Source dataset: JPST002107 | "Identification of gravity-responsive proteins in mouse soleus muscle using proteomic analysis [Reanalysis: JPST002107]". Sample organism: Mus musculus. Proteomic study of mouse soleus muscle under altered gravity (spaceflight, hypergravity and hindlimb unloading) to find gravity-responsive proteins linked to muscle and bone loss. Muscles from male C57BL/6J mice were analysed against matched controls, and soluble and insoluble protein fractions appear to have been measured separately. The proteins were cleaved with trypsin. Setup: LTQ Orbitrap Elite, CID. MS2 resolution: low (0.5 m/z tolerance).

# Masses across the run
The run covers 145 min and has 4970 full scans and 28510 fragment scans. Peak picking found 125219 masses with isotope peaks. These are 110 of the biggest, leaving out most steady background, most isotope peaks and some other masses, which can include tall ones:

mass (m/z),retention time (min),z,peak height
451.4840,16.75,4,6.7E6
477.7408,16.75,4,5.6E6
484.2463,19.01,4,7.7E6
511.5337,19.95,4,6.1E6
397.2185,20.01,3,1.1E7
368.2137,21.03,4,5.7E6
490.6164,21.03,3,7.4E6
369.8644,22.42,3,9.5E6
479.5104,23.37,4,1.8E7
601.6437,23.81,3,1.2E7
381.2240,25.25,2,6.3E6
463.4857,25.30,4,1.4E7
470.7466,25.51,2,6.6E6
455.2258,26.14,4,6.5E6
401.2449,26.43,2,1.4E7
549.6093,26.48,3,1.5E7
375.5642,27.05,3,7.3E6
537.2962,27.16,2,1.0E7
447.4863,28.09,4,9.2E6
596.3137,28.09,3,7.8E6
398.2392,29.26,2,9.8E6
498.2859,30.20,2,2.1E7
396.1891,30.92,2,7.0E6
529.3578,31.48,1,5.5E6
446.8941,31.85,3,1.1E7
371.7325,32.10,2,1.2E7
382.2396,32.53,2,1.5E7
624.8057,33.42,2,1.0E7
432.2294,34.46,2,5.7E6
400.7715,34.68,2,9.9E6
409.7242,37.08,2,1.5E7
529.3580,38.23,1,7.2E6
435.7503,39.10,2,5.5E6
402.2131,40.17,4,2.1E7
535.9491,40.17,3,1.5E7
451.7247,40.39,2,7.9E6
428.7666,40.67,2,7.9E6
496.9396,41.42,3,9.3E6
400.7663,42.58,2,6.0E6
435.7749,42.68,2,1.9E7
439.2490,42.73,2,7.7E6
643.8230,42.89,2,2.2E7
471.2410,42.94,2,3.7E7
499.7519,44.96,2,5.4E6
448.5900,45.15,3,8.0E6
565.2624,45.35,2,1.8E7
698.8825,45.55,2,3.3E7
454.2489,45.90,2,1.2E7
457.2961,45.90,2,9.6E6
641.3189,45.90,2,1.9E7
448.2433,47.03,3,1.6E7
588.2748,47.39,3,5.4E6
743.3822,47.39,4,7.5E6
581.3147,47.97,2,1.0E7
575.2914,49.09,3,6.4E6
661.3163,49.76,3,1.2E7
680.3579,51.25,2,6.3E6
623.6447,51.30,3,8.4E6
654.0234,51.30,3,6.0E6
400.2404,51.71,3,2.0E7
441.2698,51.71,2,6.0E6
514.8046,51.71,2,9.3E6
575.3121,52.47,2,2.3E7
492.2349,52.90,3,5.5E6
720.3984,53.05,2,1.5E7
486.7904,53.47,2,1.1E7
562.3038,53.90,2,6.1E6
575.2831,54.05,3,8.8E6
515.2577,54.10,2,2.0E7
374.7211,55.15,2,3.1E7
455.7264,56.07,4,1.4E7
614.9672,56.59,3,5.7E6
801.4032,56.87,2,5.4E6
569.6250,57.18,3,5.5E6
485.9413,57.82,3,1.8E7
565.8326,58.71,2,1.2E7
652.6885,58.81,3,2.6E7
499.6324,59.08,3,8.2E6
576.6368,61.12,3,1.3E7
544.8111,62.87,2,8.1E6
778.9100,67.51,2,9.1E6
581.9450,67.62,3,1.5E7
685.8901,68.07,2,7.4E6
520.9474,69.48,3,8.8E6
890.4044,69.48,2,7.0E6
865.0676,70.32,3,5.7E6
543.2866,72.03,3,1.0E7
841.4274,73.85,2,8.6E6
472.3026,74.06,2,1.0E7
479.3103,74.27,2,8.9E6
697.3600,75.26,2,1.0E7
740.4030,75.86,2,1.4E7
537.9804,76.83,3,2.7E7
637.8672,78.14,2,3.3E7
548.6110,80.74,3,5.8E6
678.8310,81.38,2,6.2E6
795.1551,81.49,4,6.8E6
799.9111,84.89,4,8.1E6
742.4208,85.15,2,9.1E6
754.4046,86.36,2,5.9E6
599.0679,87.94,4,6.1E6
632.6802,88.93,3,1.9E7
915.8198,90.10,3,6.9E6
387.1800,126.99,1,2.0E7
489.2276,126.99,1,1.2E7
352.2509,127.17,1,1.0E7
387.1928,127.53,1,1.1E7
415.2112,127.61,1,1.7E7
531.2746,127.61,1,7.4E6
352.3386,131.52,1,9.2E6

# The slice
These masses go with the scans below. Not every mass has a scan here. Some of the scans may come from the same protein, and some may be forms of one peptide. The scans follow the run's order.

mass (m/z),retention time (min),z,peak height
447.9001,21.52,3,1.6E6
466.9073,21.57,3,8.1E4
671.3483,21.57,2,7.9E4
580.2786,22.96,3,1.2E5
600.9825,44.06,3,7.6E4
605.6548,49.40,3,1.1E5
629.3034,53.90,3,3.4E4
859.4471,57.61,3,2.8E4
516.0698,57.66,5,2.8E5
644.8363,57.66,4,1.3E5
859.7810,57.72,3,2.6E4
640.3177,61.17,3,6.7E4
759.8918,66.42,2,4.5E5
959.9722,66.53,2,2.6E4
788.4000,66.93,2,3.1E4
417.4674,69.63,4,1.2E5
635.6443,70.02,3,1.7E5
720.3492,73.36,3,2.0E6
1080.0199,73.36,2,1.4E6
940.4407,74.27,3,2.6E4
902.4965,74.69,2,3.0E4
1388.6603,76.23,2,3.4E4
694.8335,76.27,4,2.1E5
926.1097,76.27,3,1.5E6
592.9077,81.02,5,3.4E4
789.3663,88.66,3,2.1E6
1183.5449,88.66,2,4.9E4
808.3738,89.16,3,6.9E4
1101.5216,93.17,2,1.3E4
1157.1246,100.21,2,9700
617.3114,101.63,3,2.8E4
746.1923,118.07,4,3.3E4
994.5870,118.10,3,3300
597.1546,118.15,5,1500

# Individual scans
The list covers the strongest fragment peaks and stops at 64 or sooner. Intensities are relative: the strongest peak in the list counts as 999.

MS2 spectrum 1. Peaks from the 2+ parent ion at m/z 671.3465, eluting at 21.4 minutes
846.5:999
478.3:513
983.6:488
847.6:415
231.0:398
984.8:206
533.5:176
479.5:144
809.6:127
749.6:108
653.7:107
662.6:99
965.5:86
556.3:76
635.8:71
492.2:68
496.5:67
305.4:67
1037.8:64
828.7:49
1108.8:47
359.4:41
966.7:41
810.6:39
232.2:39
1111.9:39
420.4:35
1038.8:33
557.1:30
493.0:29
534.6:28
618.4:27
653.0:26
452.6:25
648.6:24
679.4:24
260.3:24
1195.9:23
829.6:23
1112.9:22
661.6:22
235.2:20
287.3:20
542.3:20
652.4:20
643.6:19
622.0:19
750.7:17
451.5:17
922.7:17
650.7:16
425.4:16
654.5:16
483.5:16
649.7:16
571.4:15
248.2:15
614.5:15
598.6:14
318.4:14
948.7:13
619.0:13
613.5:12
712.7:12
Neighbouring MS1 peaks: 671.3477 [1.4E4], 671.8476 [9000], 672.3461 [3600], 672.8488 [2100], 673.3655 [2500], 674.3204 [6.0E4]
Candidate sequences:
- VMKHPTDLDASK 99%
Source protein: Creatine kinase S-type, mitochondrial (Ckmt2, Q6P8J7)
Assignments:
- 305.4: y3 +ASK
- 420.4: y4 +D
- 533.5: y5 +L
- 648.6: y6 +D
- 749.6: y7 +T
- 846.5: y8 +P
- 983.6: y9 +H
- 231.0: b2 +VM
- 359.4: b3 +K
- 496.5: b4 +H
- 809.6: b7 +PTD
- 922.7: b8 +L
- 1037.8: b9 +D
- 1108.8: b10 +A
- 1195.9: b11 +S
- 287.3: y3-18
- 828.7: y8-18
- 965.5: y9-18
- 478.3: b4-18
- 662.6: prec-18^2+
- 534.6: y5 M+1
- 750.7: y7 M+1
- 810.6: b7 M+1
- 847.6: y8 M+1
- 984.8: y9 M+1
- 1038.8: b9 M+1

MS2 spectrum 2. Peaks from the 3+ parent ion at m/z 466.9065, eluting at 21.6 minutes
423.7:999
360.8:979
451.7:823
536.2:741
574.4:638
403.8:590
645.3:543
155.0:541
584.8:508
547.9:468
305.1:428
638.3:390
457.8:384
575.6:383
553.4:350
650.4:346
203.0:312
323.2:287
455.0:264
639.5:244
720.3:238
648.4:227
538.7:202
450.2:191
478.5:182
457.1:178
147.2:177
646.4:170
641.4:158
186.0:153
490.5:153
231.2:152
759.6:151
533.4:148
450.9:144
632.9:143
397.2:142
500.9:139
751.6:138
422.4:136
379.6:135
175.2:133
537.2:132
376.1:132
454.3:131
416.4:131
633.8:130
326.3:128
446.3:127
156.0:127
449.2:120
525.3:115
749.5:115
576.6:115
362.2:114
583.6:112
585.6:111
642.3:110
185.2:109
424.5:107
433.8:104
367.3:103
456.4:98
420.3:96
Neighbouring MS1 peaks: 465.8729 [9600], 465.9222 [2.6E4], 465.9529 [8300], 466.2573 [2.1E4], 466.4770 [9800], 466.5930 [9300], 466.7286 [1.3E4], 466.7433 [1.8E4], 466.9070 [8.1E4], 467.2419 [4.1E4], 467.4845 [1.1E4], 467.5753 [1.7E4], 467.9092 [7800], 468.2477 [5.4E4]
Candidate sequences:
- VMK(cam)HPTDLDASK 35%
- VMKH(cam)PTDLDASK 25%
- (cam)-VMKHPTDLDASK 10%
- something else 30%
The doubt is over which residue is modified.
Source protein: Creatine kinase S-type, mitochondrial (Ckmt2, Q6P8J7), if the peptide is right
Assignments (best match):
- 147.2: y1 +K
- 305.1: y3 +AS
- 420.3: y4 +D
- 533.4: y5 +L
- 648.4: y6 +D
- 749.5: y7 +T
- 423.7: y8^2+ +P
- 584.8: y10^2+ +K(cam)H
- 231.2: b2 +VM
- 553.4: b4 +K(cam)H
- 376.1: b6^2+ +PT
- 433.8: b7^2+ +D
- 490.5: b8^2+ +L
- 547.9: b9^2+ +D
- 583.6: b10^2+ +A
- 203.0: a2
- 650.4: b5 or y11^2+

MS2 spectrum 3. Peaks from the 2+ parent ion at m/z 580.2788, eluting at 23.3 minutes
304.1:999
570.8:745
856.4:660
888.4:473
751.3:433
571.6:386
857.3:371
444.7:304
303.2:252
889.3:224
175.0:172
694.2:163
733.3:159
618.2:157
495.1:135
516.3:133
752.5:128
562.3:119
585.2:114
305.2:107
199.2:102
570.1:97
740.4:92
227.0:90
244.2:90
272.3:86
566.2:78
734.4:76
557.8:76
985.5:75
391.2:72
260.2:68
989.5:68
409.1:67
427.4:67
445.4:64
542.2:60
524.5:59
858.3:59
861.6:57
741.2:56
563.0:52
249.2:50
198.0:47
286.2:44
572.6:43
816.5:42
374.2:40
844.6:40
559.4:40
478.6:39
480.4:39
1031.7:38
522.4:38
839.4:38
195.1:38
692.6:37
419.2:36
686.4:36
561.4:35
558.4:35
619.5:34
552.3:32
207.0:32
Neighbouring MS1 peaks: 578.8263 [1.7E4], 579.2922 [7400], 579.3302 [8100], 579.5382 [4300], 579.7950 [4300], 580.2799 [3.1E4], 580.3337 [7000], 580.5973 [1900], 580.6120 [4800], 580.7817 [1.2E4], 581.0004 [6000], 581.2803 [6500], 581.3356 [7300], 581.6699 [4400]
Candidate sequences:
- (cam)-ITHGQFDER 85%
- something else 15%
Source protein: Creatine kinase S-type, mitochondrial (Ckmt2, Q6P8J7)
Assignments:
- 175.0: y1 +R
- 304.1: y2 +E
- 419.2: y3 +D
- 694.2: y5 +QF
- 751.3: y6 +G
- 888.4: y7 +H
- 444.7: y7^2+
- 989.5: y8 +T
- 495.1: y8^2+
- 272.3: b2 +(cam)-IT
- 409.1: b3 +H
- 856.4: b7
- 985.5: b8 +E
- 733.3: y6-18
- 391.2: b3-18
- 839.4: b7-17
- 244.2: a2
- 570.8: prec-18^2+
- 734.4: y6-18 M+1
- 752.5: y6 M+1
- 857.3: b7 M+1
- 889.3: y7 M+1

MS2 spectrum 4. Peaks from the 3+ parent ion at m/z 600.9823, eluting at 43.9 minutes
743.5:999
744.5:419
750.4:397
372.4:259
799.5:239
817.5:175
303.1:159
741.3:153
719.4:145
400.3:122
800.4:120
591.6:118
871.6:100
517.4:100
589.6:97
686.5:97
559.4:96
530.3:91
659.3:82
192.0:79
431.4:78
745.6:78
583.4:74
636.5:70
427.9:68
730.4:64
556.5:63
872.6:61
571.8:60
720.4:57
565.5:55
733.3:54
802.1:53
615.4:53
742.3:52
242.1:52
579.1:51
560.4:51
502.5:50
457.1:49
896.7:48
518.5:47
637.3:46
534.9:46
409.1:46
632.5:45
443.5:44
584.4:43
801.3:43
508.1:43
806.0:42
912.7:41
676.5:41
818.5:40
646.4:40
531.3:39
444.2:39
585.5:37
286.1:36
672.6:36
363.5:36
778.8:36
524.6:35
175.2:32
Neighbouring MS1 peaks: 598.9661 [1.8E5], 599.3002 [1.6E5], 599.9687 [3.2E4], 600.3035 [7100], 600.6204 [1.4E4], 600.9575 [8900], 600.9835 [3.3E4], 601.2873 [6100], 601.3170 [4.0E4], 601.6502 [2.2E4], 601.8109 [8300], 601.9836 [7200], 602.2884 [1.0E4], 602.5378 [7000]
Candidate sequences:
- (carb)-MQQVEASLQPETLRK 85%
- something else 15%
Source protein: Serine (or cysteine) peptidase inhibitor, clade A, member 3K (Serpina3k, A0A0R4J0I1) (or a close relative)
Assignments:
- 517.4: y4
- 646.4: y5 +E
- 743.5: y6 +P
- 372.4: y6^2+
- 871.6: y7 +Q
- 636.5: y11^2+
- 175.2: b1 +(carb)-M
- 303.1: b2 +Q
- 530.3: b4 +QV
- 659.3: b5 +E
- 730.4: b6 +A
- 817.5: b7 +S
- 799.5: b7-18
- 400.3: b7-18^2+
- 750.4: y13^2+ or b13^2+
- 518.5: y4 M+1
- 531.3: b4 M+1
- 744.5: y6 M+1
- 800.4: b7-18 M+1
- 818.5: b7 M+1
- 872.6: y7 M+1

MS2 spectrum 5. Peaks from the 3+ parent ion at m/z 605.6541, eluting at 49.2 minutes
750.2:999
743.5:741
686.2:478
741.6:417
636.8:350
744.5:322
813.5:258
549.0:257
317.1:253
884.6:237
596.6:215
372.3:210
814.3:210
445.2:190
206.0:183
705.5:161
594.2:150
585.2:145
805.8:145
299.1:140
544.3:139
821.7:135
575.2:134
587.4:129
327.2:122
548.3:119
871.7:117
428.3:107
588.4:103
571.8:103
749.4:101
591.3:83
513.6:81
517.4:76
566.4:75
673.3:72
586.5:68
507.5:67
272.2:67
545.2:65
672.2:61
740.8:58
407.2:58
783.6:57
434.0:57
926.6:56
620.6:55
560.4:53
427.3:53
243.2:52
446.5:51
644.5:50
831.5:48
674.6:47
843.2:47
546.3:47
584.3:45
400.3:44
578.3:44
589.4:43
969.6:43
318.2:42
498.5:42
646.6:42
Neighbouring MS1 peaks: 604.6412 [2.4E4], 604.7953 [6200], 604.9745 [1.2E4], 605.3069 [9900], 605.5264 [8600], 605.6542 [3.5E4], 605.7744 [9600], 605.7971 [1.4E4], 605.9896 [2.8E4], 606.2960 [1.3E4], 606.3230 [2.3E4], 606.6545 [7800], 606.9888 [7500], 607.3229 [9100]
Against scan 4, this peptide measures about 14.02 Da heavier. Shared peaks include that scan's y4, y6, y6^2+, y7 and y11^2+. Shifted by that mass: that scan's b2 to 317.1, b4 to 544.3, b5 to 673.3.
Candidate sequences:
- (cam)-MQQVEASLQPETLRK 65%
- M(cam)QQVEASLQPETLRK 5%
- something else 30%
The doubt is over which residue is modified.
Source protein: Serine (or cysteine) peptidase inhibitor, clade A, member 3K (Serpina3k, A0A0R4J0I1) (or a close relative), if the peptide is right
Assignments (best match):
- 517.4: y4
- 743.5: y6 +PE
- 372.3: y6^2+
- 871.7: y7 +Q
- 571.8: y10^2+ +ASL
- 636.8: y11^2+ +E
- 686.2: y12^2+ +V
- 750.2: y13^2+ +Q
- 317.1: b2 +(cam)-MQ
- 445.2: b3 +Q
- 544.3: b4 +V
- 673.3: b5 +E
- 585.2: b10^2+
- 299.1: b2-18
- 407.2: b7-18^2+
- 545.2: b4 M+1
- 744.5: y6 M+1

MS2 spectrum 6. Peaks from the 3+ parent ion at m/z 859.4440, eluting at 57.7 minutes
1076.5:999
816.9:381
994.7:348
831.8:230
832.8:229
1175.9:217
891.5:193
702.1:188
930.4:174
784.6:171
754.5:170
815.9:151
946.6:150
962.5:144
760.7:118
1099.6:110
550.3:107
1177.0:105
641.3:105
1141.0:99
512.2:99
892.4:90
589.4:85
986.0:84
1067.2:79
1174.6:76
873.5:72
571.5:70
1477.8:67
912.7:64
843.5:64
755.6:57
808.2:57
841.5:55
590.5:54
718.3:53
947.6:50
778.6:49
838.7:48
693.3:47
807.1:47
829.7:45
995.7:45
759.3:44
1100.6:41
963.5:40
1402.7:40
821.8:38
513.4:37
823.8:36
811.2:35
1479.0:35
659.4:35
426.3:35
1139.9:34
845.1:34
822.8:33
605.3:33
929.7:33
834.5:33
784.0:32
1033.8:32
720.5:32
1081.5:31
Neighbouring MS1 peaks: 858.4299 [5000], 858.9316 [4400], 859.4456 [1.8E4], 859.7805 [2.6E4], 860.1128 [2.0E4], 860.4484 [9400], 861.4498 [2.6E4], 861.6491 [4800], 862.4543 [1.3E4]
Candidate sequences:
- ILAKYEIDLDTSDHAHLEHISR 99%
Source protein: ATP-dependent 6-phosphofructokinase, muscle type (Pfkm, P47857)
Assignments:
- 512.2: y4
- 641.3: y5 +E
- 754.5: y6 +L
- 891.5: y7 +H
- 962.5: y8 +A
- 1099.6: y9 +H
- 550.3: y9^2+
- 1402.7: y12 +TSD
- 702.1: y12^2+
- 759.3: y13^2+ +D
- 815.9: y14^2+ +L
- 930.4: y16^2+ +ID
- 994.7: y17^2+ +E
- 1076.5: y18^2+ +Y
- 760.7: y19^3+ +K
- 1175.9: y20^2+ +A
- 426.3: b4
- 589.4: b5 +Y
- 718.3: b6 +E
- 946.6: b8 +ID
- 1174.6: b10 +LD
- 1477.8: b13 +TSD
- 843.5: b15^2+ +HA
- 1081.5: y9-18
- 571.5: b5-18
- 834.5: b15-18^2+
- 513.4: y4 M+1
- 755.6: y6 M+1
- 892.4: y7 M+1
- 947.6: b8 M+1
- 963.5: y8 M+1
- 1100.6: y9 M+1
- 1479.0: b13 M+1

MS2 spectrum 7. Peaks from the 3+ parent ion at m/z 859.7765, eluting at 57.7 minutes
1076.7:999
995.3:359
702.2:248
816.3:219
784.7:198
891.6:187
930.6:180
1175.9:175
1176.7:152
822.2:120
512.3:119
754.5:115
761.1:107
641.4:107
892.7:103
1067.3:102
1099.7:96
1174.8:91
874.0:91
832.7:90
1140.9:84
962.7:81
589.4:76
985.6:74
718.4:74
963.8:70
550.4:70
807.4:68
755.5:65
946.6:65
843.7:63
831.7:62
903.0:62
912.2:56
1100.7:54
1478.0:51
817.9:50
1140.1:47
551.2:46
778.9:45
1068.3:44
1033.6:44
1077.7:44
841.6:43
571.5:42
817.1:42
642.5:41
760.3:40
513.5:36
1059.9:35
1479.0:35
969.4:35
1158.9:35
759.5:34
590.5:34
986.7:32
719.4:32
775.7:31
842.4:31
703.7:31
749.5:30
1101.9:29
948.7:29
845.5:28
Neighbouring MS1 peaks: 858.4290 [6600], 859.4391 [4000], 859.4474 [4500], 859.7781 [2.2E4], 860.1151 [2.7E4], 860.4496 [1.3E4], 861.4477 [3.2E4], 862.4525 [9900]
Candidate sequences: no reliable match

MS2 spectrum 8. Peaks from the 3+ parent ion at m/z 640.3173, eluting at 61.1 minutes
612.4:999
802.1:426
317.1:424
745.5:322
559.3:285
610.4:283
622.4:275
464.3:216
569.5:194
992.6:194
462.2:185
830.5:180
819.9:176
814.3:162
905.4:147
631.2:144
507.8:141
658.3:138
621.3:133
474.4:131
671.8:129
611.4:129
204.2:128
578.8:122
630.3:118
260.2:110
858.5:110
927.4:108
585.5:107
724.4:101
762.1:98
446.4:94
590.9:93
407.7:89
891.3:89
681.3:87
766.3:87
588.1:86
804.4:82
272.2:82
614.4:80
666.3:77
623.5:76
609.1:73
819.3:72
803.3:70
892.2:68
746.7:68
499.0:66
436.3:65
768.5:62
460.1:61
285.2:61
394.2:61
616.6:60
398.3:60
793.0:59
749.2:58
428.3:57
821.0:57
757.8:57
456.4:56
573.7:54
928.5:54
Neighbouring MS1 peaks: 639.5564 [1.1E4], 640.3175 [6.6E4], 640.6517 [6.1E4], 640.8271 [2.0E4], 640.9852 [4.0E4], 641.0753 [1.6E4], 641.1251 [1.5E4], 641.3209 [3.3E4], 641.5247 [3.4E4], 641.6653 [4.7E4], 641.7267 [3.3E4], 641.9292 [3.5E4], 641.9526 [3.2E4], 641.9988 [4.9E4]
Candidate sequences: no peptide assigned

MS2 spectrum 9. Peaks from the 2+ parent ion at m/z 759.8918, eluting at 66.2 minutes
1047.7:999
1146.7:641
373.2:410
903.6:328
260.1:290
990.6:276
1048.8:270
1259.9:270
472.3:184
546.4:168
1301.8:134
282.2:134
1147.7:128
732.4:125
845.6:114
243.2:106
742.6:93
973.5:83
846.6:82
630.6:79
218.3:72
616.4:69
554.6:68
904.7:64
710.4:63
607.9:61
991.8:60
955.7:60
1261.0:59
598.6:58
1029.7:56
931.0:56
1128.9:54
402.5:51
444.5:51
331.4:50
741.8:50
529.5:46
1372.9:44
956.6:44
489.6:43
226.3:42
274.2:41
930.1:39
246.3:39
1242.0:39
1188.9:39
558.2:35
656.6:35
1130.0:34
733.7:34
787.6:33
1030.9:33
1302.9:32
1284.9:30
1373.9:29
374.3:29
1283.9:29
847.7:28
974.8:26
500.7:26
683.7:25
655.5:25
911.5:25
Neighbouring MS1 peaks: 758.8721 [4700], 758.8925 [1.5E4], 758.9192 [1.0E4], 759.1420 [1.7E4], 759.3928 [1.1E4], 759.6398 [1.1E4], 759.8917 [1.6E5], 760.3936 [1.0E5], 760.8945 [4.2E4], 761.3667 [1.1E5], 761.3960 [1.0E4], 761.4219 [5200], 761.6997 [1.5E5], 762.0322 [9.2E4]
Candidate sequences:
- VC(cam)IVGSGNWGSAIAK 99%
Source protein: Glycerol-3-phosphate dehydrogenase [NAD(+)], cytoplasmic (Gpd1, P13707)
Assignments:
- 218.3: y2 +AK
- 331.4: y3 +I
- 402.5: y4 +A
- 489.6: y5 +S
- 546.4: y6 +G
- 732.4: y7 +W
- 903.6: y9 +GN
- 990.6: y10 +S
- 1047.7: y11 +G
- 1146.7: y12 +V
- 1259.9: y13 +I
- 630.6: y13^2+
- 710.4: y14^2+ +C(cam)
- 260.1: b2 +VC(cam)
- 373.2: b3 +I
- 472.3: b4 +V
- 616.4: b6 +GS
- 787.6: b8 +GN
- 973.5: b9 +W
- 1301.8: b13
- 1372.9: b14 +A
- 1029.7: y11-18
- 243.2: b2-17
- 598.6: b6-18
- 655.5: b7-18
- 955.7: b9-18
- 1283.9: b13-18
- 444.5: a4
- 374.3: b3 M+1
- 904.7: y9 M+1
- 1030.9: y11-18 M+1
- 1048.8: y11 M+1
- 1147.7: y12 M+1
- 1261.0: y13 M+1
- 1302.9: b13 M+1
- 1373.9: b14 M+1

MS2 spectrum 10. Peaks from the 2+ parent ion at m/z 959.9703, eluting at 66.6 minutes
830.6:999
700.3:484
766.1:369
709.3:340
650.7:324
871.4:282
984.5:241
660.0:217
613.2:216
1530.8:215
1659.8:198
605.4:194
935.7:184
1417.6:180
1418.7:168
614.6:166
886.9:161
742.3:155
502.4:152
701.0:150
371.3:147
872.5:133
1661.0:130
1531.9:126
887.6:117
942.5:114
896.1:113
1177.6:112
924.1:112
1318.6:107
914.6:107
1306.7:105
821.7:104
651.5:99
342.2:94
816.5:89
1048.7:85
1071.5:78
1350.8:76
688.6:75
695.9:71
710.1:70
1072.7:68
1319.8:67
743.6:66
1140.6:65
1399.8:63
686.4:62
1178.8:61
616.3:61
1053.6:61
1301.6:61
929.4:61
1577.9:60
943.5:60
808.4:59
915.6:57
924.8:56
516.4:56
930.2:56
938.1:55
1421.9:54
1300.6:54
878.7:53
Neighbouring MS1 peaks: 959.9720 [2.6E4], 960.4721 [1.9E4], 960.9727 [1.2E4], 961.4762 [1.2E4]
Candidate sequences:
- (cam)-HFRDEELSC(cam)SVLELK 55%
- H(cam)FRDEELSC(cam)SVLELK 15%
- something else 30%
The doubt is over which residue is modified.
Source protein: Serine (or cysteine) peptidase inhibitor, clade A, member 3K (Serpina3k, A0A0R4J0I1) (or a close relative), if the peptide is right
Assignments (best match):
- 502.4: y4
- 688.6: y6 +SV
- 935.7: y8 +SC(cam)
- 1048.7: y9 +L
- 1177.6: y10 +E
- 1306.7: y11 +E
- 1421.9: y12 +D
- 1577.9: y13 +R
- 342.2: b2 +(cam)-HF
- 613.2: b4 +RD
- 742.3: b5 +E
- 871.4: b6 +E
- 984.5: b7 +L
- 1071.5: b8 +S
- 616.3: b9^2+ +C(cam)
- 1318.6: b10 +S
- 660.0: b10^2+
- 1417.6: b11 +V
- 709.3: b11^2+
- 1530.8: b12 +L
- 766.1: b12^2+
- 1659.8: b13 +E
- 830.6: b13^2+
- 371.3: y3-18
- 1053.6: b8-18
- 1300.6: b10-18
- 1301.6: b10-17
- 1399.8: b11-18
- 700.3: b11-18^2+
- 872.5: b6 M+1
- 1178.8: y10 M+1
- 1319.8: b10 M+1
- 1418.7: b11 M+1
- 1531.9: b12 M+1

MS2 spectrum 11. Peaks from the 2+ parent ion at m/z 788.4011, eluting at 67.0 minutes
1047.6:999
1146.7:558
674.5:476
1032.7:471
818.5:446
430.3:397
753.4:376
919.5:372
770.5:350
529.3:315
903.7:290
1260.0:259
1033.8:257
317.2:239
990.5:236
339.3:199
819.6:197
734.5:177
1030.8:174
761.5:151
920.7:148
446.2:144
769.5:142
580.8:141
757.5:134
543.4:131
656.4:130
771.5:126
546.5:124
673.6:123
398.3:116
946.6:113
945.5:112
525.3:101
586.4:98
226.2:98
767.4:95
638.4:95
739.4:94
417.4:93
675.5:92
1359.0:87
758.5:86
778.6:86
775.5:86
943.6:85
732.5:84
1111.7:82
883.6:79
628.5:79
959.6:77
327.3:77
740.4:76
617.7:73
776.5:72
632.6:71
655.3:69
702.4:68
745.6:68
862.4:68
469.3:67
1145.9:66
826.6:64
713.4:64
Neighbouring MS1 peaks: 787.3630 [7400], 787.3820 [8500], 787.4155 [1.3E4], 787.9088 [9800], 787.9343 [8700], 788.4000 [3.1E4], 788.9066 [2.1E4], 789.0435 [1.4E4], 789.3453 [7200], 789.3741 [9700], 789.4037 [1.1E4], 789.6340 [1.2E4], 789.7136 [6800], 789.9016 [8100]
Against scan 9, this peptide measures about 57.02 Da heavier. The peaks in common include scan 9's y6, y7, y10, y11 and y12. Moved by the same mass: that scan's b2 to 317.2, b3 to 430.3, b4 to 529.3.
Candidate sequences:
- (cam)-VC(cam)IVGSGNWGSAIAK 90%
Source protein: Glycerol-3-phosphate dehydrogenase [NAD(+)], cytoplasmic (Gpd1, P13707)
Assignments:
- 546.5: y6
- 732.5: y7 +W
- 990.5: y10 +SGN
- 1047.6: y11 +G
- 1146.7: y12 +V
- 317.2: b2 +(cam)-VC(cam)
- 430.3: b3 +I
- 529.3: b4 +V
- 586.4: b5 +G
- 655.3: b6-18
- 656.4: b6-17
- 713.4: b7-17
- 826.6: b8-18
- 702.4: a7

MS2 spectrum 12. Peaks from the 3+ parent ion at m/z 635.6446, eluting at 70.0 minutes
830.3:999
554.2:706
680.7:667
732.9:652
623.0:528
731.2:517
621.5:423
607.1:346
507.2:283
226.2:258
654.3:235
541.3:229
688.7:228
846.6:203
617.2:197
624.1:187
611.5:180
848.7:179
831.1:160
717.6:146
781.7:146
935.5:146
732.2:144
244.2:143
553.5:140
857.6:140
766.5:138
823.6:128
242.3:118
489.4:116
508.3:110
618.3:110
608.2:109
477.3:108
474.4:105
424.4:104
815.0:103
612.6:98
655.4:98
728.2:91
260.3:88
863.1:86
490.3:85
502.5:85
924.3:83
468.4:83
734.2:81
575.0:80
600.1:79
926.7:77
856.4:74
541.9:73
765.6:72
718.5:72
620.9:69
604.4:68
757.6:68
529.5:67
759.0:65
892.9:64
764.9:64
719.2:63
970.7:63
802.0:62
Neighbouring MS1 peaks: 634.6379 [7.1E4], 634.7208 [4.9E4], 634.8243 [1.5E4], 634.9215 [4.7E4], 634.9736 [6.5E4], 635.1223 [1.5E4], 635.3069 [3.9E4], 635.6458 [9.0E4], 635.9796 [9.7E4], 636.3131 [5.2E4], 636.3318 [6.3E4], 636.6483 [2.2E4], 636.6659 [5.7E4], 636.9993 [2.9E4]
Candidate sequences:
- (carb)-HFRDEELSC(cam)SVLELK 80%
- something else 20%
Source protein: Serine (or cysteine) peptidase inhibitor, clade A, member 3K (Serpina3k, A0A0R4J0I1) (or a close relative), if the peptide is right
Assignments:
- 260.3: y2 +LK
- 502.5: y4 +LE
- 688.7: y6 +SV
- 848.7: y7 +C(cam)
- 935.5: y8 +S
- 468.4: y8^2+
- 654.3: y11^2+ +EEL
- 863.1: y14^2+ +FRD
- 857.6: b6
- 970.7: b7 +L
- 529.5: b8^2+ +S
- 759.0: b12^2+
- 823.6: b13^2+ +E

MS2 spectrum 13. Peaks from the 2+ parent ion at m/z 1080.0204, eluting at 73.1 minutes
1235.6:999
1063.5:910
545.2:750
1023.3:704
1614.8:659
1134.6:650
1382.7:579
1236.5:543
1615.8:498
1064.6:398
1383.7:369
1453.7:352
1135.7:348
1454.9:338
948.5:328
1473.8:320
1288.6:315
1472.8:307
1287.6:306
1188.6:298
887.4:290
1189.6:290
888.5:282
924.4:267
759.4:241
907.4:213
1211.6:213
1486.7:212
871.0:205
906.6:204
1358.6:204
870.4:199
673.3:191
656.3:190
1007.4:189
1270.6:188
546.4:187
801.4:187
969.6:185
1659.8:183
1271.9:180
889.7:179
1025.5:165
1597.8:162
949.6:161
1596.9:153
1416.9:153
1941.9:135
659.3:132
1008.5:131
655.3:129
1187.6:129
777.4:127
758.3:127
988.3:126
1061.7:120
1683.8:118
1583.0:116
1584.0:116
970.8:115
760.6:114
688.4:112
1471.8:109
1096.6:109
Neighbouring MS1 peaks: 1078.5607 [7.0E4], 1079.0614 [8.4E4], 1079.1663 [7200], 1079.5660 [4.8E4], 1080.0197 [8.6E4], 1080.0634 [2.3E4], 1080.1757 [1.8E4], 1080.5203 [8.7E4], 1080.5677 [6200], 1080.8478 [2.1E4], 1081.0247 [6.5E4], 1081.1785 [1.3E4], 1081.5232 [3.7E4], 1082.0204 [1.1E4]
Candidate sequences:
- ALYQTEAFTADFQQPTEAK 99%
Source protein: Serine (or cysteine) peptidase inhibitor, clade A, member 3K (Serpina3k, A0A0R4J0I1)
Assignments:
- 545.2: y5
- 673.3: y6 +Q
- 801.4: y7 +Q
- 948.5: y8 +F
- 1063.5: y9 +D
- 1134.6: y10 +A
- 1235.6: y11 +T
- 1382.7: y12 +F
- 1453.7: y13 +A
- 1683.8: y15 +TE
- 777.4: b7
- 924.4: b8 +F
- 1025.5: b9 +T
- 1096.6: b10 +A
- 1211.6: b11 +D
- 1358.6: b12 +F
- 1486.7: b13 +Q
- 1614.8: b14 +Q
- 1941.9: b17 +PTE
- 655.3: y6-18
- 656.3: y6-17
- 688.4: b6-18
- 759.4: b7-18
- 907.4: b8-17
- 1007.4: b9-18
- 906.6: y16^2+ or b8-18
- 546.4: y5 M+1
- 760.6: b7-18 M+1
- 949.6: y8 M+1
- 1008.5: b9-18 M+1
- 1064.6: y9 M+1
- 1135.7: y10 M+1
- 1236.5: y11 M+1
- 1383.7: y12 M+1
- 1454.9: y13 M+1
- 1615.8: b14 M+1

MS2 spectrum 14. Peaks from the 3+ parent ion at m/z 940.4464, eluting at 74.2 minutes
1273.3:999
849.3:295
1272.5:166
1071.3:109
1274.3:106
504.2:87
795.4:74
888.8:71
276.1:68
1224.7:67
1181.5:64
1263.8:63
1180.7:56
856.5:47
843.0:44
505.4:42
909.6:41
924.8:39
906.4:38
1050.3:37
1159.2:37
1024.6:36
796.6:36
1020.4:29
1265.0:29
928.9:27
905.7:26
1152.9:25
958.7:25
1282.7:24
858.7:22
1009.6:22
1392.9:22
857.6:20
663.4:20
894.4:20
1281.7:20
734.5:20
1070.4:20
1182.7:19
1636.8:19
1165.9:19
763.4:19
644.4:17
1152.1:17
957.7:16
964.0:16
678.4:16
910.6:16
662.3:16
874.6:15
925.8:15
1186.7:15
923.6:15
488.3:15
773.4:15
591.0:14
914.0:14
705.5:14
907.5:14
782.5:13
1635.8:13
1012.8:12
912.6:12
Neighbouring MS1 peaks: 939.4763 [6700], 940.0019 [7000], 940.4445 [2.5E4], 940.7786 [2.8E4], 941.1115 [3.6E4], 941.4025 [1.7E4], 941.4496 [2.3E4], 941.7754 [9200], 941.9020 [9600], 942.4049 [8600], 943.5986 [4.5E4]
Candidate sequences:
- (carb)-MTPSGYTLDQC(cam)IQTGVDNPGHPFIK 85%
- something else 15%
Source protein: Creatine kinase S-type, mitochondrial (Ckmt2, Q6P8J7)
Assignments:
- 504.2: y4
- 795.4: y7 +PGH
- 909.6: y8 +N
- 1024.6: y9 +D
- 1020.4: y18^2+
- 276.1: b2 +(carb)-MT
- 1009.6: b9
- 849.3: b15^2+
- 1272.5: y23^2+ or b23-17^2+
- 796.6: y7 M+1
- 910.6: y8 M+1

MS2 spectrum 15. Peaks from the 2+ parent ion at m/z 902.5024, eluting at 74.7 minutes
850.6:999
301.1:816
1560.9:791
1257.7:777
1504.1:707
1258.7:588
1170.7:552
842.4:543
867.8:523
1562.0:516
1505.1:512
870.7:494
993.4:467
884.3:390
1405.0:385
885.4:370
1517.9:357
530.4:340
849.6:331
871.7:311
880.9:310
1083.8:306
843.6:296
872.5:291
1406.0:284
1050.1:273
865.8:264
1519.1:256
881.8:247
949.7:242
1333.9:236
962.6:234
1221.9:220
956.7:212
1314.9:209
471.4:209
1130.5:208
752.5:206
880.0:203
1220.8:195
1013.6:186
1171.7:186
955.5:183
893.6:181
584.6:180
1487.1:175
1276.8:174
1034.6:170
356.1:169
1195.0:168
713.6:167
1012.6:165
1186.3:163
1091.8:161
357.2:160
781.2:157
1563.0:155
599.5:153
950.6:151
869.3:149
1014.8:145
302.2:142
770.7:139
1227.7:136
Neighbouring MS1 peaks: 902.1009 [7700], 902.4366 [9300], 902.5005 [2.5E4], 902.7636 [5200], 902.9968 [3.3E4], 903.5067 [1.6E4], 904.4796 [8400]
Candidate sequences:
- K(cam)TLFSSQIEELNLPK 40%
- (cam)-KTLFSSQIEELNLPK 30%
- something else 30%
The doubt is over which residue is modified.
Source protein: Serine (or cysteine) peptidase inhibitor, clade A, member 3K (Serpina3k, A0A0R4J0I1), if the peptide is right
Assignments (best match):
- 471.4: y4
- 584.6: y5 +L
- 713.6: y6 +E
- 842.4: y7 +E
- 955.5: y8 +I
- 1083.8: y9 +Q
- 1170.7: y10 +S
- 1257.7: y11 +S
- 1405.0: y12 +F
- 1517.9: y13 +L
- 849.6: b7
- 962.6: b8 +I
- 1091.8: b9 +E
- 1220.8: b10 +E
- 1333.9: b11 +L
- 1560.9: b13 +NL
- 781.2: b13^2+
- 530.4: b4-17
- 893.6: prec-18^2+
- 843.6: y7 M+1
- 1171.7: y10 M+1
- 1258.7: y11 M+1
- 1406.0: y12 M+1
- 1519.1: y13 M+1
- 1562.0: b13 M+1

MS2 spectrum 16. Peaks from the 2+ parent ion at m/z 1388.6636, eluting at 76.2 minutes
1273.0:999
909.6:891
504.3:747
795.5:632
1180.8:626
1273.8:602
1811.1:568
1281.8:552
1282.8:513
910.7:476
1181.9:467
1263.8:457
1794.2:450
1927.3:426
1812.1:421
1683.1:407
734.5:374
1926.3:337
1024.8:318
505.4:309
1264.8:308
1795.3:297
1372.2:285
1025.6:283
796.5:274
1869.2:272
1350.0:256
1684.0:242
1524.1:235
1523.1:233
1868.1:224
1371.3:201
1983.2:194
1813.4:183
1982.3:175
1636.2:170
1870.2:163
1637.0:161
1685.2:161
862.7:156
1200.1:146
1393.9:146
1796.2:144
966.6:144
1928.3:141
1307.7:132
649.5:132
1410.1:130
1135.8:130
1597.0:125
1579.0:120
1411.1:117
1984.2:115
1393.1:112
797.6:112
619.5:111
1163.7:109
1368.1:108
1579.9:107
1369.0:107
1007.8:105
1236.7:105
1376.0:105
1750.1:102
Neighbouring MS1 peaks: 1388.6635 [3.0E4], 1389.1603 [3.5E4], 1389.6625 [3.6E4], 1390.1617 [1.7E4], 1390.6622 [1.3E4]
Relative to scan 14, the neutral mass is about 43.00 Da lighter. The peaks in common include scan 14's y4, y7, y8 and y9. Moved by the same mass: that scan's b9 to 966.6.
Candidate sequences:
- MTPSGYTLDQC(cam)IQTGVDNPGHPFIK 99%
Source protein: Creatine kinase S-type, mitochondrial (Ckmt2, Q6P8J7)
Assignments:
- 504.3: y4
- 795.5: y7 +PGH
- 909.6: y8 +N
- 1024.8: y9 +D
- 1180.8: y11 +GV
- 1281.8: y12 +T
- 1410.1: y13 +Q
- 1523.1: y14 +I
- 1683.1: y15 +C(cam)
- 1811.1: y16 +Q
- 1926.3: y17 +D
- 1273.0: y23^2+
- 966.6: b9
- 1597.0: b14
- 1868.1: b17 +GVD
- 1982.3: b18 +N
- 1163.7: y11-17
- 619.5: b6-18
- 1236.7: b11-18
- 505.4: y4 M+1
- 796.5: y7 M+1
- 910.7: y8 M+1
- 1181.9: y11 M+1
- 1282.8: y12 M+1
- 1411.1: y13 M+1
- 1524.1: y14 M+1
- 1684.0: y15 M+1
- 1812.1: y16 M+1
- 1869.2: b17 M+1
- 1927.3: y17 M+1
- 1983.2: b18 M+1

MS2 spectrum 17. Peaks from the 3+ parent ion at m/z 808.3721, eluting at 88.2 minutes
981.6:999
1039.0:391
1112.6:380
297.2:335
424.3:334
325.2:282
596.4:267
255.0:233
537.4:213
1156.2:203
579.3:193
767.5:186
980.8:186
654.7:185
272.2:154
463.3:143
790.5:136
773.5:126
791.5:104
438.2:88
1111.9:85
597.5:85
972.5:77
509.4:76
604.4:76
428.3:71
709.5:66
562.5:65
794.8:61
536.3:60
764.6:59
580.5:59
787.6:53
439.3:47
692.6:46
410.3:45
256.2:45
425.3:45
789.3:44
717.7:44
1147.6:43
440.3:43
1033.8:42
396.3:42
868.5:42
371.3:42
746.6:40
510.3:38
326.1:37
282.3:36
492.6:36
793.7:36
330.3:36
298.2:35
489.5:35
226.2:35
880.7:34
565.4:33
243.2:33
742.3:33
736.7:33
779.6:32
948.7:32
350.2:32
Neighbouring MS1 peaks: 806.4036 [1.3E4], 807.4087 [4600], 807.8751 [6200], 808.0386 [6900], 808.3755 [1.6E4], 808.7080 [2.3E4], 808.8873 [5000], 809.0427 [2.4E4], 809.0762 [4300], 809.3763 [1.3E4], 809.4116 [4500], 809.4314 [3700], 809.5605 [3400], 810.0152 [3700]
Candidate sequences:
- ISFDPQDTFESEFYLDEK(cam)R 25%
- ISFDPQDTFESEFYLDE(cam)KR 10%
- something else 65%
The doubt is over which residue is modified.
Source protein: Serine (or cysteine) peptidase inhibitor, clade A, member 3K (Serpina3k, A0A0R4J0I1) (or a close relative), if the peptide is right
Assignments (best match):
- 489.5: y3 +EK(cam)R
- 604.4: y4 +D
- 868.5: y13^2+
- 980.8: y15^2+ +PQ
- 654.7: y15^3+
- 1111.9: y17^2+ +FD
- 463.3: b4
- 330.3: b3-18

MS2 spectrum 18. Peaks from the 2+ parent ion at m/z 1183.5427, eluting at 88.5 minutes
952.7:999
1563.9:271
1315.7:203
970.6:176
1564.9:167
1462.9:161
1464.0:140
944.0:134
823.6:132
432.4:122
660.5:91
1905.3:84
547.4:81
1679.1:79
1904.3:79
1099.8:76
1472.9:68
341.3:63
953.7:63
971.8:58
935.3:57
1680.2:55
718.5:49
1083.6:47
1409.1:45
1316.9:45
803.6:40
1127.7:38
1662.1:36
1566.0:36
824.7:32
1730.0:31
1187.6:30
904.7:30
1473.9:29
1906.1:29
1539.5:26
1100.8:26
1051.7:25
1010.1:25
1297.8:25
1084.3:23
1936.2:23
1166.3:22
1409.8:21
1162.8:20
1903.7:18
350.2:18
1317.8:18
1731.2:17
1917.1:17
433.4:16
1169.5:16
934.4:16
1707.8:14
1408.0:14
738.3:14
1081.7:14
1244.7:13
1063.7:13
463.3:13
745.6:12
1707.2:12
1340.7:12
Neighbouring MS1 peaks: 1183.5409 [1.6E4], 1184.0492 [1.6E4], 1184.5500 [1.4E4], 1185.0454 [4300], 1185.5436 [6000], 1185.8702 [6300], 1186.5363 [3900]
Candidate sequences:
- ISFDPQDTFESEFYLDEKR 99%
Source protein: Serine (or cysteine) peptidase inhibitor, clade A, member 3K (Serpina3k, A0A0R4J0I1) (or a close relative)
Assignments:
- 432.4: y3 +EKR
- 547.4: y4 +D
- 660.5: y5 +L
- 823.6: y6 +Y
- 970.6: y7 +F
- 1099.8: y8 +E
- 1315.7: y10 +ES
- 1462.9: y11 +F
- 1563.9: y12 +T
- 952.7: y15^2+ +PQD
- 1010.1: y16^2+ +D
- 1083.6: y17^2+ +F
- 463.3: b4
- 803.6: b7 +PQD
- 1051.7: b9 +TF
- 1297.8: y10-18
- 1162.8: b10-18
- 433.4: y3 M+1
- 824.7: y6 M+1
- 1100.8: y8 M+1
- 1464.0: y11 M+1
- 1564.9: y12 M+1

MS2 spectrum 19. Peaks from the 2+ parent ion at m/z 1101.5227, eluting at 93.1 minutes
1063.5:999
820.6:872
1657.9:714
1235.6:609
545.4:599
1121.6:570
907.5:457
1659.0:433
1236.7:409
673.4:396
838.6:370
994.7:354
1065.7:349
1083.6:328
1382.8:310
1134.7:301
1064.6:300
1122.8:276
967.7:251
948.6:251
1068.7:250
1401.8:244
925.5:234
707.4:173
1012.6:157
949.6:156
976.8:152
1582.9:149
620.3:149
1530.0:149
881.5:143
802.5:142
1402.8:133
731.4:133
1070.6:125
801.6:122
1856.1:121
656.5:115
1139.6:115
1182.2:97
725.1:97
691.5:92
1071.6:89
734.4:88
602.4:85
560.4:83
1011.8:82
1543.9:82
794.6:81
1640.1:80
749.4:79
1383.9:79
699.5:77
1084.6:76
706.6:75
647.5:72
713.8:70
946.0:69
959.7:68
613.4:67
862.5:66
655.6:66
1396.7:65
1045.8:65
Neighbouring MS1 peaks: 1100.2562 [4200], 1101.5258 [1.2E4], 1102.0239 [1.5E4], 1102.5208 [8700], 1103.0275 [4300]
Compared with scan 13, the neutral mass is about 43.00 Da heavier. Shared peaks include scan 13's y5, y6, y7, y8, y9, y10, y11 and y12. Shifted by that mass: scan 13's b7 to 820.6, b8 to 967.7, b9 to 1068.7, b10 to 1139.6, b12 to 1401.8.
Candidate sequences:
- (carb)-ALYQTEAFTADFQQPTEAK 80%
- something else 20%
Source protein: Serine (or cysteine) peptidase inhibitor, clade A, member 3K (Serpina3k, A0A0R4J0I1), if the peptide is right
Assignments:
- 545.4: y5
- 673.4: y6 +Q
- 801.6: y7 +Q
- 948.6: y8 +F
- 1063.5: y9 +D
- 1134.7: y10 +A
- 1235.6: y11 +T
- 1382.8: y12 +F
- 1582.9: y14 +EA
- 620.3: b5
- 749.4: b6 +E
- 820.6: b7 +A
- 967.7: b8 +F
- 1068.7: b9 +T
- 1139.6: b10 +A
- 1401.8: b12 +DF
- 1530.0: b13 +Q
- 1657.9: b14 +Q
- 1856.1: b16 +PT
- 655.6: y6-18
- 656.5: y6-17
- 1045.8: y9-18
- 602.4: b5-18
- 731.4: b6-18
- 802.5: b7-18
- 1121.6: b10-18
- 1640.1: b14-18
- 1064.6: y9 M+1
- 1236.7: y11 M+1
- 1402.8: b12 M+1
- 1659.0: b14 M+1

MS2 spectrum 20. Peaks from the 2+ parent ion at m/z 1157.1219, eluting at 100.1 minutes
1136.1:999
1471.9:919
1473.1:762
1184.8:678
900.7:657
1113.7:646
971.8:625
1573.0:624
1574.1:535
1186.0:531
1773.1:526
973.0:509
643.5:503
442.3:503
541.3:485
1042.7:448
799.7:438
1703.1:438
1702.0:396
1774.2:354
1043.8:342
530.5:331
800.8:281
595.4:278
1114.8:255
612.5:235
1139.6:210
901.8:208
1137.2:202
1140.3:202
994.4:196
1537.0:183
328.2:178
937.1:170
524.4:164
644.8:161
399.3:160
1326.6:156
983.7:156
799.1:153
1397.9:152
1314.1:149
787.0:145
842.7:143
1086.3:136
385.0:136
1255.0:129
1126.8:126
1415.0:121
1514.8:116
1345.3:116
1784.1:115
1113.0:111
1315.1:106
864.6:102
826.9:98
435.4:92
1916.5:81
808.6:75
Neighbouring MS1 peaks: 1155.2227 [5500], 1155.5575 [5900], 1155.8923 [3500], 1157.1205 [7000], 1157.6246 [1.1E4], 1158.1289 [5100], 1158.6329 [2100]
Candidate sequences:
- (carb)-AVLDVAETGTEAAAATGVIGGIRK 80%
- something else 20%
Source protein: Serine (or cysteine) peptidase inhibitor, clade A, member 3K (Serpina3k, A0A0R4J0I1), if the peptide is right
Assignments:
- 530.5: y5
- 643.5: y6 +I
- 799.7: y8 +GV
- 900.7: y9 +T
- 971.8: y10 +A
- 1042.7: y11 +A
- 1113.7: y12 +A
- 1184.8: y13 +A
- 1415.0: y15 +TE
- 1471.9: y16 +G
- 1573.0: y17 +T
- 787.0: y17^2+
- 1702.0: y18 +E
- 1773.1: y19 +A
- 994.4: y21^2+ +DV
- 442.3: b4
- 541.3: b5 +V
- 612.5: b6 +A
- 1514.8: b16
- 1784.1: b19 +GVI
- 399.3: y3-17
- 1397.9: y15-17
- 595.4: b6-17
- 842.7: y18-18^2+ or b8
- 800.8: y8 M+1
- 901.8: y9 M+1
- 1043.8: y11 M+1
- 1114.8: y12 M+1
- 1473.1: y16 M+1
- 1574.1: y17 M+1
- 1703.1: y18 M+1
- 1774.2: y19 M+1

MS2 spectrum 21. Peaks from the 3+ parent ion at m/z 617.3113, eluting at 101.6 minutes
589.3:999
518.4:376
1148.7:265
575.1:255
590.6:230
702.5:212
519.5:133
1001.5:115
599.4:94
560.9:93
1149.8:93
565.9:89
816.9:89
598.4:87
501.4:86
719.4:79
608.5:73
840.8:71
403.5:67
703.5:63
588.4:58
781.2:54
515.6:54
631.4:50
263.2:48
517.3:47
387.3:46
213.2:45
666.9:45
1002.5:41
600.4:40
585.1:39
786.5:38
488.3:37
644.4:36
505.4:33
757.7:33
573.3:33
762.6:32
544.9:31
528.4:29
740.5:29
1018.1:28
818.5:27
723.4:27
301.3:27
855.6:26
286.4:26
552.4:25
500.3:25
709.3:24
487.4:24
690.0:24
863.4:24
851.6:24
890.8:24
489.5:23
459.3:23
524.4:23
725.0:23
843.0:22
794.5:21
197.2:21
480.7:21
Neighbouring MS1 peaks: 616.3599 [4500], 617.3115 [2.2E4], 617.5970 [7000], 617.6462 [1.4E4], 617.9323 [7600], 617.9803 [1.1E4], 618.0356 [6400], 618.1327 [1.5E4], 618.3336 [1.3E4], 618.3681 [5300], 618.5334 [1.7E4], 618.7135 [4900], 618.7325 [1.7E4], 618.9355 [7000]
Candidate sequences:
- LGDTKELEDFIADLDR 99%
Source protein: Regulator of cell cycle RGCC (Rgcc, Q9DBX1)
Assignments:
- 403.5: y3 +LDR
- 518.4: y4 +D
- 589.3: y5 +A
- 702.5: y6 +I
- 840.8: y14^2+
- 560.9: y14^3+
- 286.4: b3 +LGD
- 387.3: b4 +T
- 515.6: b5 +K
- 644.4: b6 +E
- 757.7: b7 +L
- 1001.5: b9 +ED
- 1148.7: b10 +F
- 575.1: b10^2+
- 781.2: b14^2+
- 500.3: y4-18
- 740.5: b7-17
- 565.9: b10-18^2+
- 501.4: b9^2+ or y4-17
- 519.5: y4 M+1
- 703.5: y6 M+1
- 1002.5: b9 M+1
- 1149.8: b10 M+1

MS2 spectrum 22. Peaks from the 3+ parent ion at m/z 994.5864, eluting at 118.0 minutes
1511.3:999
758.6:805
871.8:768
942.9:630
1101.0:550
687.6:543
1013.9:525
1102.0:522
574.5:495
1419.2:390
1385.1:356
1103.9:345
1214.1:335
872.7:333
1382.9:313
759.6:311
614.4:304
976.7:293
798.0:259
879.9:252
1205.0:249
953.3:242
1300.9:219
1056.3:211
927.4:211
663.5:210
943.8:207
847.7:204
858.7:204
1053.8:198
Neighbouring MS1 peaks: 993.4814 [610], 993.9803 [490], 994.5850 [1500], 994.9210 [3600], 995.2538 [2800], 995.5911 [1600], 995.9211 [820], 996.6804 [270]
Candidate sequences:
- LALKNQDKNIVFSPLSISAALALVSLGAK 90%
Source protein: Serine (or cysteine) peptidase inhibitor, clade A, member 3K (Serpina3k, A0A0R4J0I1)
Assignments:
- 574.5: y6
- 687.6: y7 +L
- 758.6: y8 +A
- 871.8: y9 +L
- 942.9: y10 +A
- 1013.9: y11 +A
- 1101.0: y12 +S
- 1214.1: y13 +I
- 1300.9: y14 +S
- 1511.3: y16 +PL
- 1385.1: b12
- 1056.3: b20^2+
- 1205.0: b23^2+ +LAL
- 1382.9: b27^2+
- 1103.9: b21-18^2+
- 759.6: y8 M+1
- 872.7: y9 M+1
- 943.8: y10 M+1

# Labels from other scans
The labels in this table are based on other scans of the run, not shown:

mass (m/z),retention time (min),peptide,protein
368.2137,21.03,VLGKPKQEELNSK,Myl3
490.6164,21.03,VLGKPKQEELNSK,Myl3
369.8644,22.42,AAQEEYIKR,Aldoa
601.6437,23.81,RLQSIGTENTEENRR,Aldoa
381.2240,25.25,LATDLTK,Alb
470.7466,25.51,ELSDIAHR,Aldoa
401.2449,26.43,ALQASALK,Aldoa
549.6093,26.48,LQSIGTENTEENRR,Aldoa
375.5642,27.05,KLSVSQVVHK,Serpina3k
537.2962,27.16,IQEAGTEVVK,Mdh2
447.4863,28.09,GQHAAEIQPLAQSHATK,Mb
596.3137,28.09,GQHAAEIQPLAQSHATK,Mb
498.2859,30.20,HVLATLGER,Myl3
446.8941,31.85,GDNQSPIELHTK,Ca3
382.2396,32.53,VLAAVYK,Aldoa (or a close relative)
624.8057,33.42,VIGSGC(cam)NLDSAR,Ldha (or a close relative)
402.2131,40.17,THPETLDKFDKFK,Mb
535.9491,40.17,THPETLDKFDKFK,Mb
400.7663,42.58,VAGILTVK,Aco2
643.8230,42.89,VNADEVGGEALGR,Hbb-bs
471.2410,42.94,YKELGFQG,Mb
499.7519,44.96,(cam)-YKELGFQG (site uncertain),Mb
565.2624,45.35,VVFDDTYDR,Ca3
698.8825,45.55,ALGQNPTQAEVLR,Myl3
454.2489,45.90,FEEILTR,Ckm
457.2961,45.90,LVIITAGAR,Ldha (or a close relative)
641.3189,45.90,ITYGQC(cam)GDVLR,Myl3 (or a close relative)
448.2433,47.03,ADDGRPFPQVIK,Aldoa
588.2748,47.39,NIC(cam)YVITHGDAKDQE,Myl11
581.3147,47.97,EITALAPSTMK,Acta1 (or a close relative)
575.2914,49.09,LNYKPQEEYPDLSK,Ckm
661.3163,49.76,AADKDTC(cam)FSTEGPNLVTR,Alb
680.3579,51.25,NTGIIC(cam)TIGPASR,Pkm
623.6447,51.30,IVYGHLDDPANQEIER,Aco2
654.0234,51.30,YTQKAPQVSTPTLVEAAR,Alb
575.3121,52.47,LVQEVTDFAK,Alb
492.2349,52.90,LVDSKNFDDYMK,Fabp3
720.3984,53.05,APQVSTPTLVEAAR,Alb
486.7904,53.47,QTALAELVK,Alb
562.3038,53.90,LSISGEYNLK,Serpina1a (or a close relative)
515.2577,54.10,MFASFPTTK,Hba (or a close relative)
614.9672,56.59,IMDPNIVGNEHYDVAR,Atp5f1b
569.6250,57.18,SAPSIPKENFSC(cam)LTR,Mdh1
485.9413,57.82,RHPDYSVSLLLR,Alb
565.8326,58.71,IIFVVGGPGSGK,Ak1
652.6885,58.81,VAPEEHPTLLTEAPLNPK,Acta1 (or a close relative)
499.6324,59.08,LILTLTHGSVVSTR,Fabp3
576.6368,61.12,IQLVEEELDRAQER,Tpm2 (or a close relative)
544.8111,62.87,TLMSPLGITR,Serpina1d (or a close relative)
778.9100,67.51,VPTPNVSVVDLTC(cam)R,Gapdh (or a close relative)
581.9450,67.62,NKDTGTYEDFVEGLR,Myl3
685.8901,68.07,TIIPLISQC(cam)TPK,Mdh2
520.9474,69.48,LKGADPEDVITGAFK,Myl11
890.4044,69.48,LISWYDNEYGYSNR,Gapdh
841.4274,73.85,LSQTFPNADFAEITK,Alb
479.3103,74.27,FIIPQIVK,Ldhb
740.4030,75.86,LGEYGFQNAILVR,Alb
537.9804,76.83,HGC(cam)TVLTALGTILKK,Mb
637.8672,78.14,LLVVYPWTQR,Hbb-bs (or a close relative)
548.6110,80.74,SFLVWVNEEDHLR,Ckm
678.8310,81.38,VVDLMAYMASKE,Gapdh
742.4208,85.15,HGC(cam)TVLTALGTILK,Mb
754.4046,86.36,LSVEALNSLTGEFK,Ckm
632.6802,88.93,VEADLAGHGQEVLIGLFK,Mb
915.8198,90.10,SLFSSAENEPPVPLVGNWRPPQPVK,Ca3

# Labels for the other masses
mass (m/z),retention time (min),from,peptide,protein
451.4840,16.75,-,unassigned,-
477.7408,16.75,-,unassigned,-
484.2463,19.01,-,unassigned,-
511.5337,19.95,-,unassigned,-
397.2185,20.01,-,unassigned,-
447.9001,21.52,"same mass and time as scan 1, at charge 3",VMKHPTDLDASK,Ckmt2
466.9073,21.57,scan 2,VMK(cam)HPTDLDASK (only a guess),"Ckmt2, if the peptide is right"
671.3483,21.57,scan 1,VMKHPTDLDASK,Ckmt2
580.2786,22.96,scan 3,(cam)-ITHGQFDER,Ckmt2
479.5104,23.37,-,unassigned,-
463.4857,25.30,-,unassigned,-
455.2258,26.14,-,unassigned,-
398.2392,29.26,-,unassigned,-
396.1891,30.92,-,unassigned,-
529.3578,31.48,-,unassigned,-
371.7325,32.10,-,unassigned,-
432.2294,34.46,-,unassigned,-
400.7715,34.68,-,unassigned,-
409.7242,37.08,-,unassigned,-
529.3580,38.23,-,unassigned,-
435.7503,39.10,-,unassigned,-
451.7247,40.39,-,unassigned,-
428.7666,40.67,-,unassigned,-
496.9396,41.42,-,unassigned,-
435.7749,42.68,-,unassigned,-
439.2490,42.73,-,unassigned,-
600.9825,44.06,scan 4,(carb)-MQQVEASLQPETLRK,Serpina3k (or a close relative)
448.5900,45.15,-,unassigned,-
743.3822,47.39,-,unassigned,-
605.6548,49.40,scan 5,(cam)-MQQVEASLQPETLRK (uncertain),"Serpina3k (or a close relative), if the peptide is right"
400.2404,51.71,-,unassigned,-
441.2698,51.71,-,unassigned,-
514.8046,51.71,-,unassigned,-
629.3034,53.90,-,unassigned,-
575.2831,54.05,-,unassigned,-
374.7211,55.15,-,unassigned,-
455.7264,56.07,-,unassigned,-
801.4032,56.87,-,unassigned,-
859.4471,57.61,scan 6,ILAKYEIDLDTSDHAHLEHISR,Pfkm
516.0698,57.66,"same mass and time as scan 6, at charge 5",ILAKYEIDLDTSDHAHLEHISR,Pfkm
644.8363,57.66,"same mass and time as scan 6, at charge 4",ILAKYEIDLDTSDHAHLEHISR,Pfkm
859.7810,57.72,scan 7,unassigned,-
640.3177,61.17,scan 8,unassigned,-
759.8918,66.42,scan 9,VC(cam)IVGSGNWGSAIAK,Gpd1
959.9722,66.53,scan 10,(cam)-HFRDEELSC(cam)SVLELK (uncertain),"Serpina3k (or a close relative), if the peptide is right"
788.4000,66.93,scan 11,(cam)-VC(cam)IVGSGNWGSAIAK,Gpd1
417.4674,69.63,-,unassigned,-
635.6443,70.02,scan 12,(carb)-HFRDEELSC(cam)SVLELK (uncertain),"Serpina3k (or a close relative), if the peptide is right"
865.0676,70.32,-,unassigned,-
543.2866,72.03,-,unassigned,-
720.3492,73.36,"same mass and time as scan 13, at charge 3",ALYQTEAFTADFQQPTEAK,Serpina3k
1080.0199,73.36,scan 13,ALYQTEAFTADFQQPTEAK,Serpina3k
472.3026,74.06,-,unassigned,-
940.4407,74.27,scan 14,(carb)-MTPSGYTLDQC(cam)IQTGVDNPGHPFIK,Ckmt2
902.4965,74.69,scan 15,K(cam)TLFSSQIEELNLPK (only a guess),"Serpina3k, if the peptide is right"
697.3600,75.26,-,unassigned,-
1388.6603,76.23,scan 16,MTPSGYTLDQC(cam)IQTGVDNPGHPFIK,Ckmt2
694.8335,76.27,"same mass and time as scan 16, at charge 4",MTPSGYTLDQC(cam)IQTGVDNPGHPFIK,Ckmt2
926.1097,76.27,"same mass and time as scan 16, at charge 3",MTPSGYTLDQC(cam)IQTGVDNPGHPFIK,Ckmt2
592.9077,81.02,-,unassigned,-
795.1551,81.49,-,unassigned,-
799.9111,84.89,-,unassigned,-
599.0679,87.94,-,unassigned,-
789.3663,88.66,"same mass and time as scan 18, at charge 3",ISFDPQDTFESEFYLDEKR,Serpina3k (or a close relative)
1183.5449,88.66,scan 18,ISFDPQDTFESEFYLDEKR,Serpina3k (or a close relative)
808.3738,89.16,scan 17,ISFDPQDTFESEFYLDEK(cam)R (only a guess),"Serpina3k (or a close relative), if the peptide is right"
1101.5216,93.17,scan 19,(carb)-ALYQTEAFTADFQQPTEAK (uncertain),"Serpina3k, if the peptide is right"
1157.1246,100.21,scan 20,(carb)-AVLDVAETGTEAAAATGVIGGIRK (uncertain),"Serpina3k, if the peptide is right"
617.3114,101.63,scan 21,LGDTKELEDFIADLDR,Rgcc
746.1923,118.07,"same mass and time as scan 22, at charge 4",LALKNQDKNIVFSPLSISAALALVSLGAK,Serpina3k
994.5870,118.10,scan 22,LALKNQDKNIVFSPLSISAALALVSLGAK,Serpina3k
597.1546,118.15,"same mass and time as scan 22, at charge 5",LALKNQDKNIVFSPLSISAALALVSLGAK,Serpina3k
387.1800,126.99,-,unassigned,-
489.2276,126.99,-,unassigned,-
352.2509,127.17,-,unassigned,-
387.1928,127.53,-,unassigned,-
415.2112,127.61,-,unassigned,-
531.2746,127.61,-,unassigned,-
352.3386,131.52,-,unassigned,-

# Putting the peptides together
- Scans 1, 3, 14 and 16: 3 peptides of Creatine kinase S-type, mitochondrial (Ckmt2, Q6P8J7). These scans cover residues 80-104 and 138-158 of its 419 residues. Scan 2 may belong here too.
- Scans 4, 13, 18 and 22: 4 peptides of Serine (or cysteine) peptidase inhibitor, clade A, member 3K (Serpina3k, A0A0R4J0I1). These scans cover residues 63-91, 158-176, 218-236 and 283-297 of its 418 residues. 2 of the peptides could also come from a close relative. Scans 5, 10, 12, 15, 17, 19 and 20 may belong here too.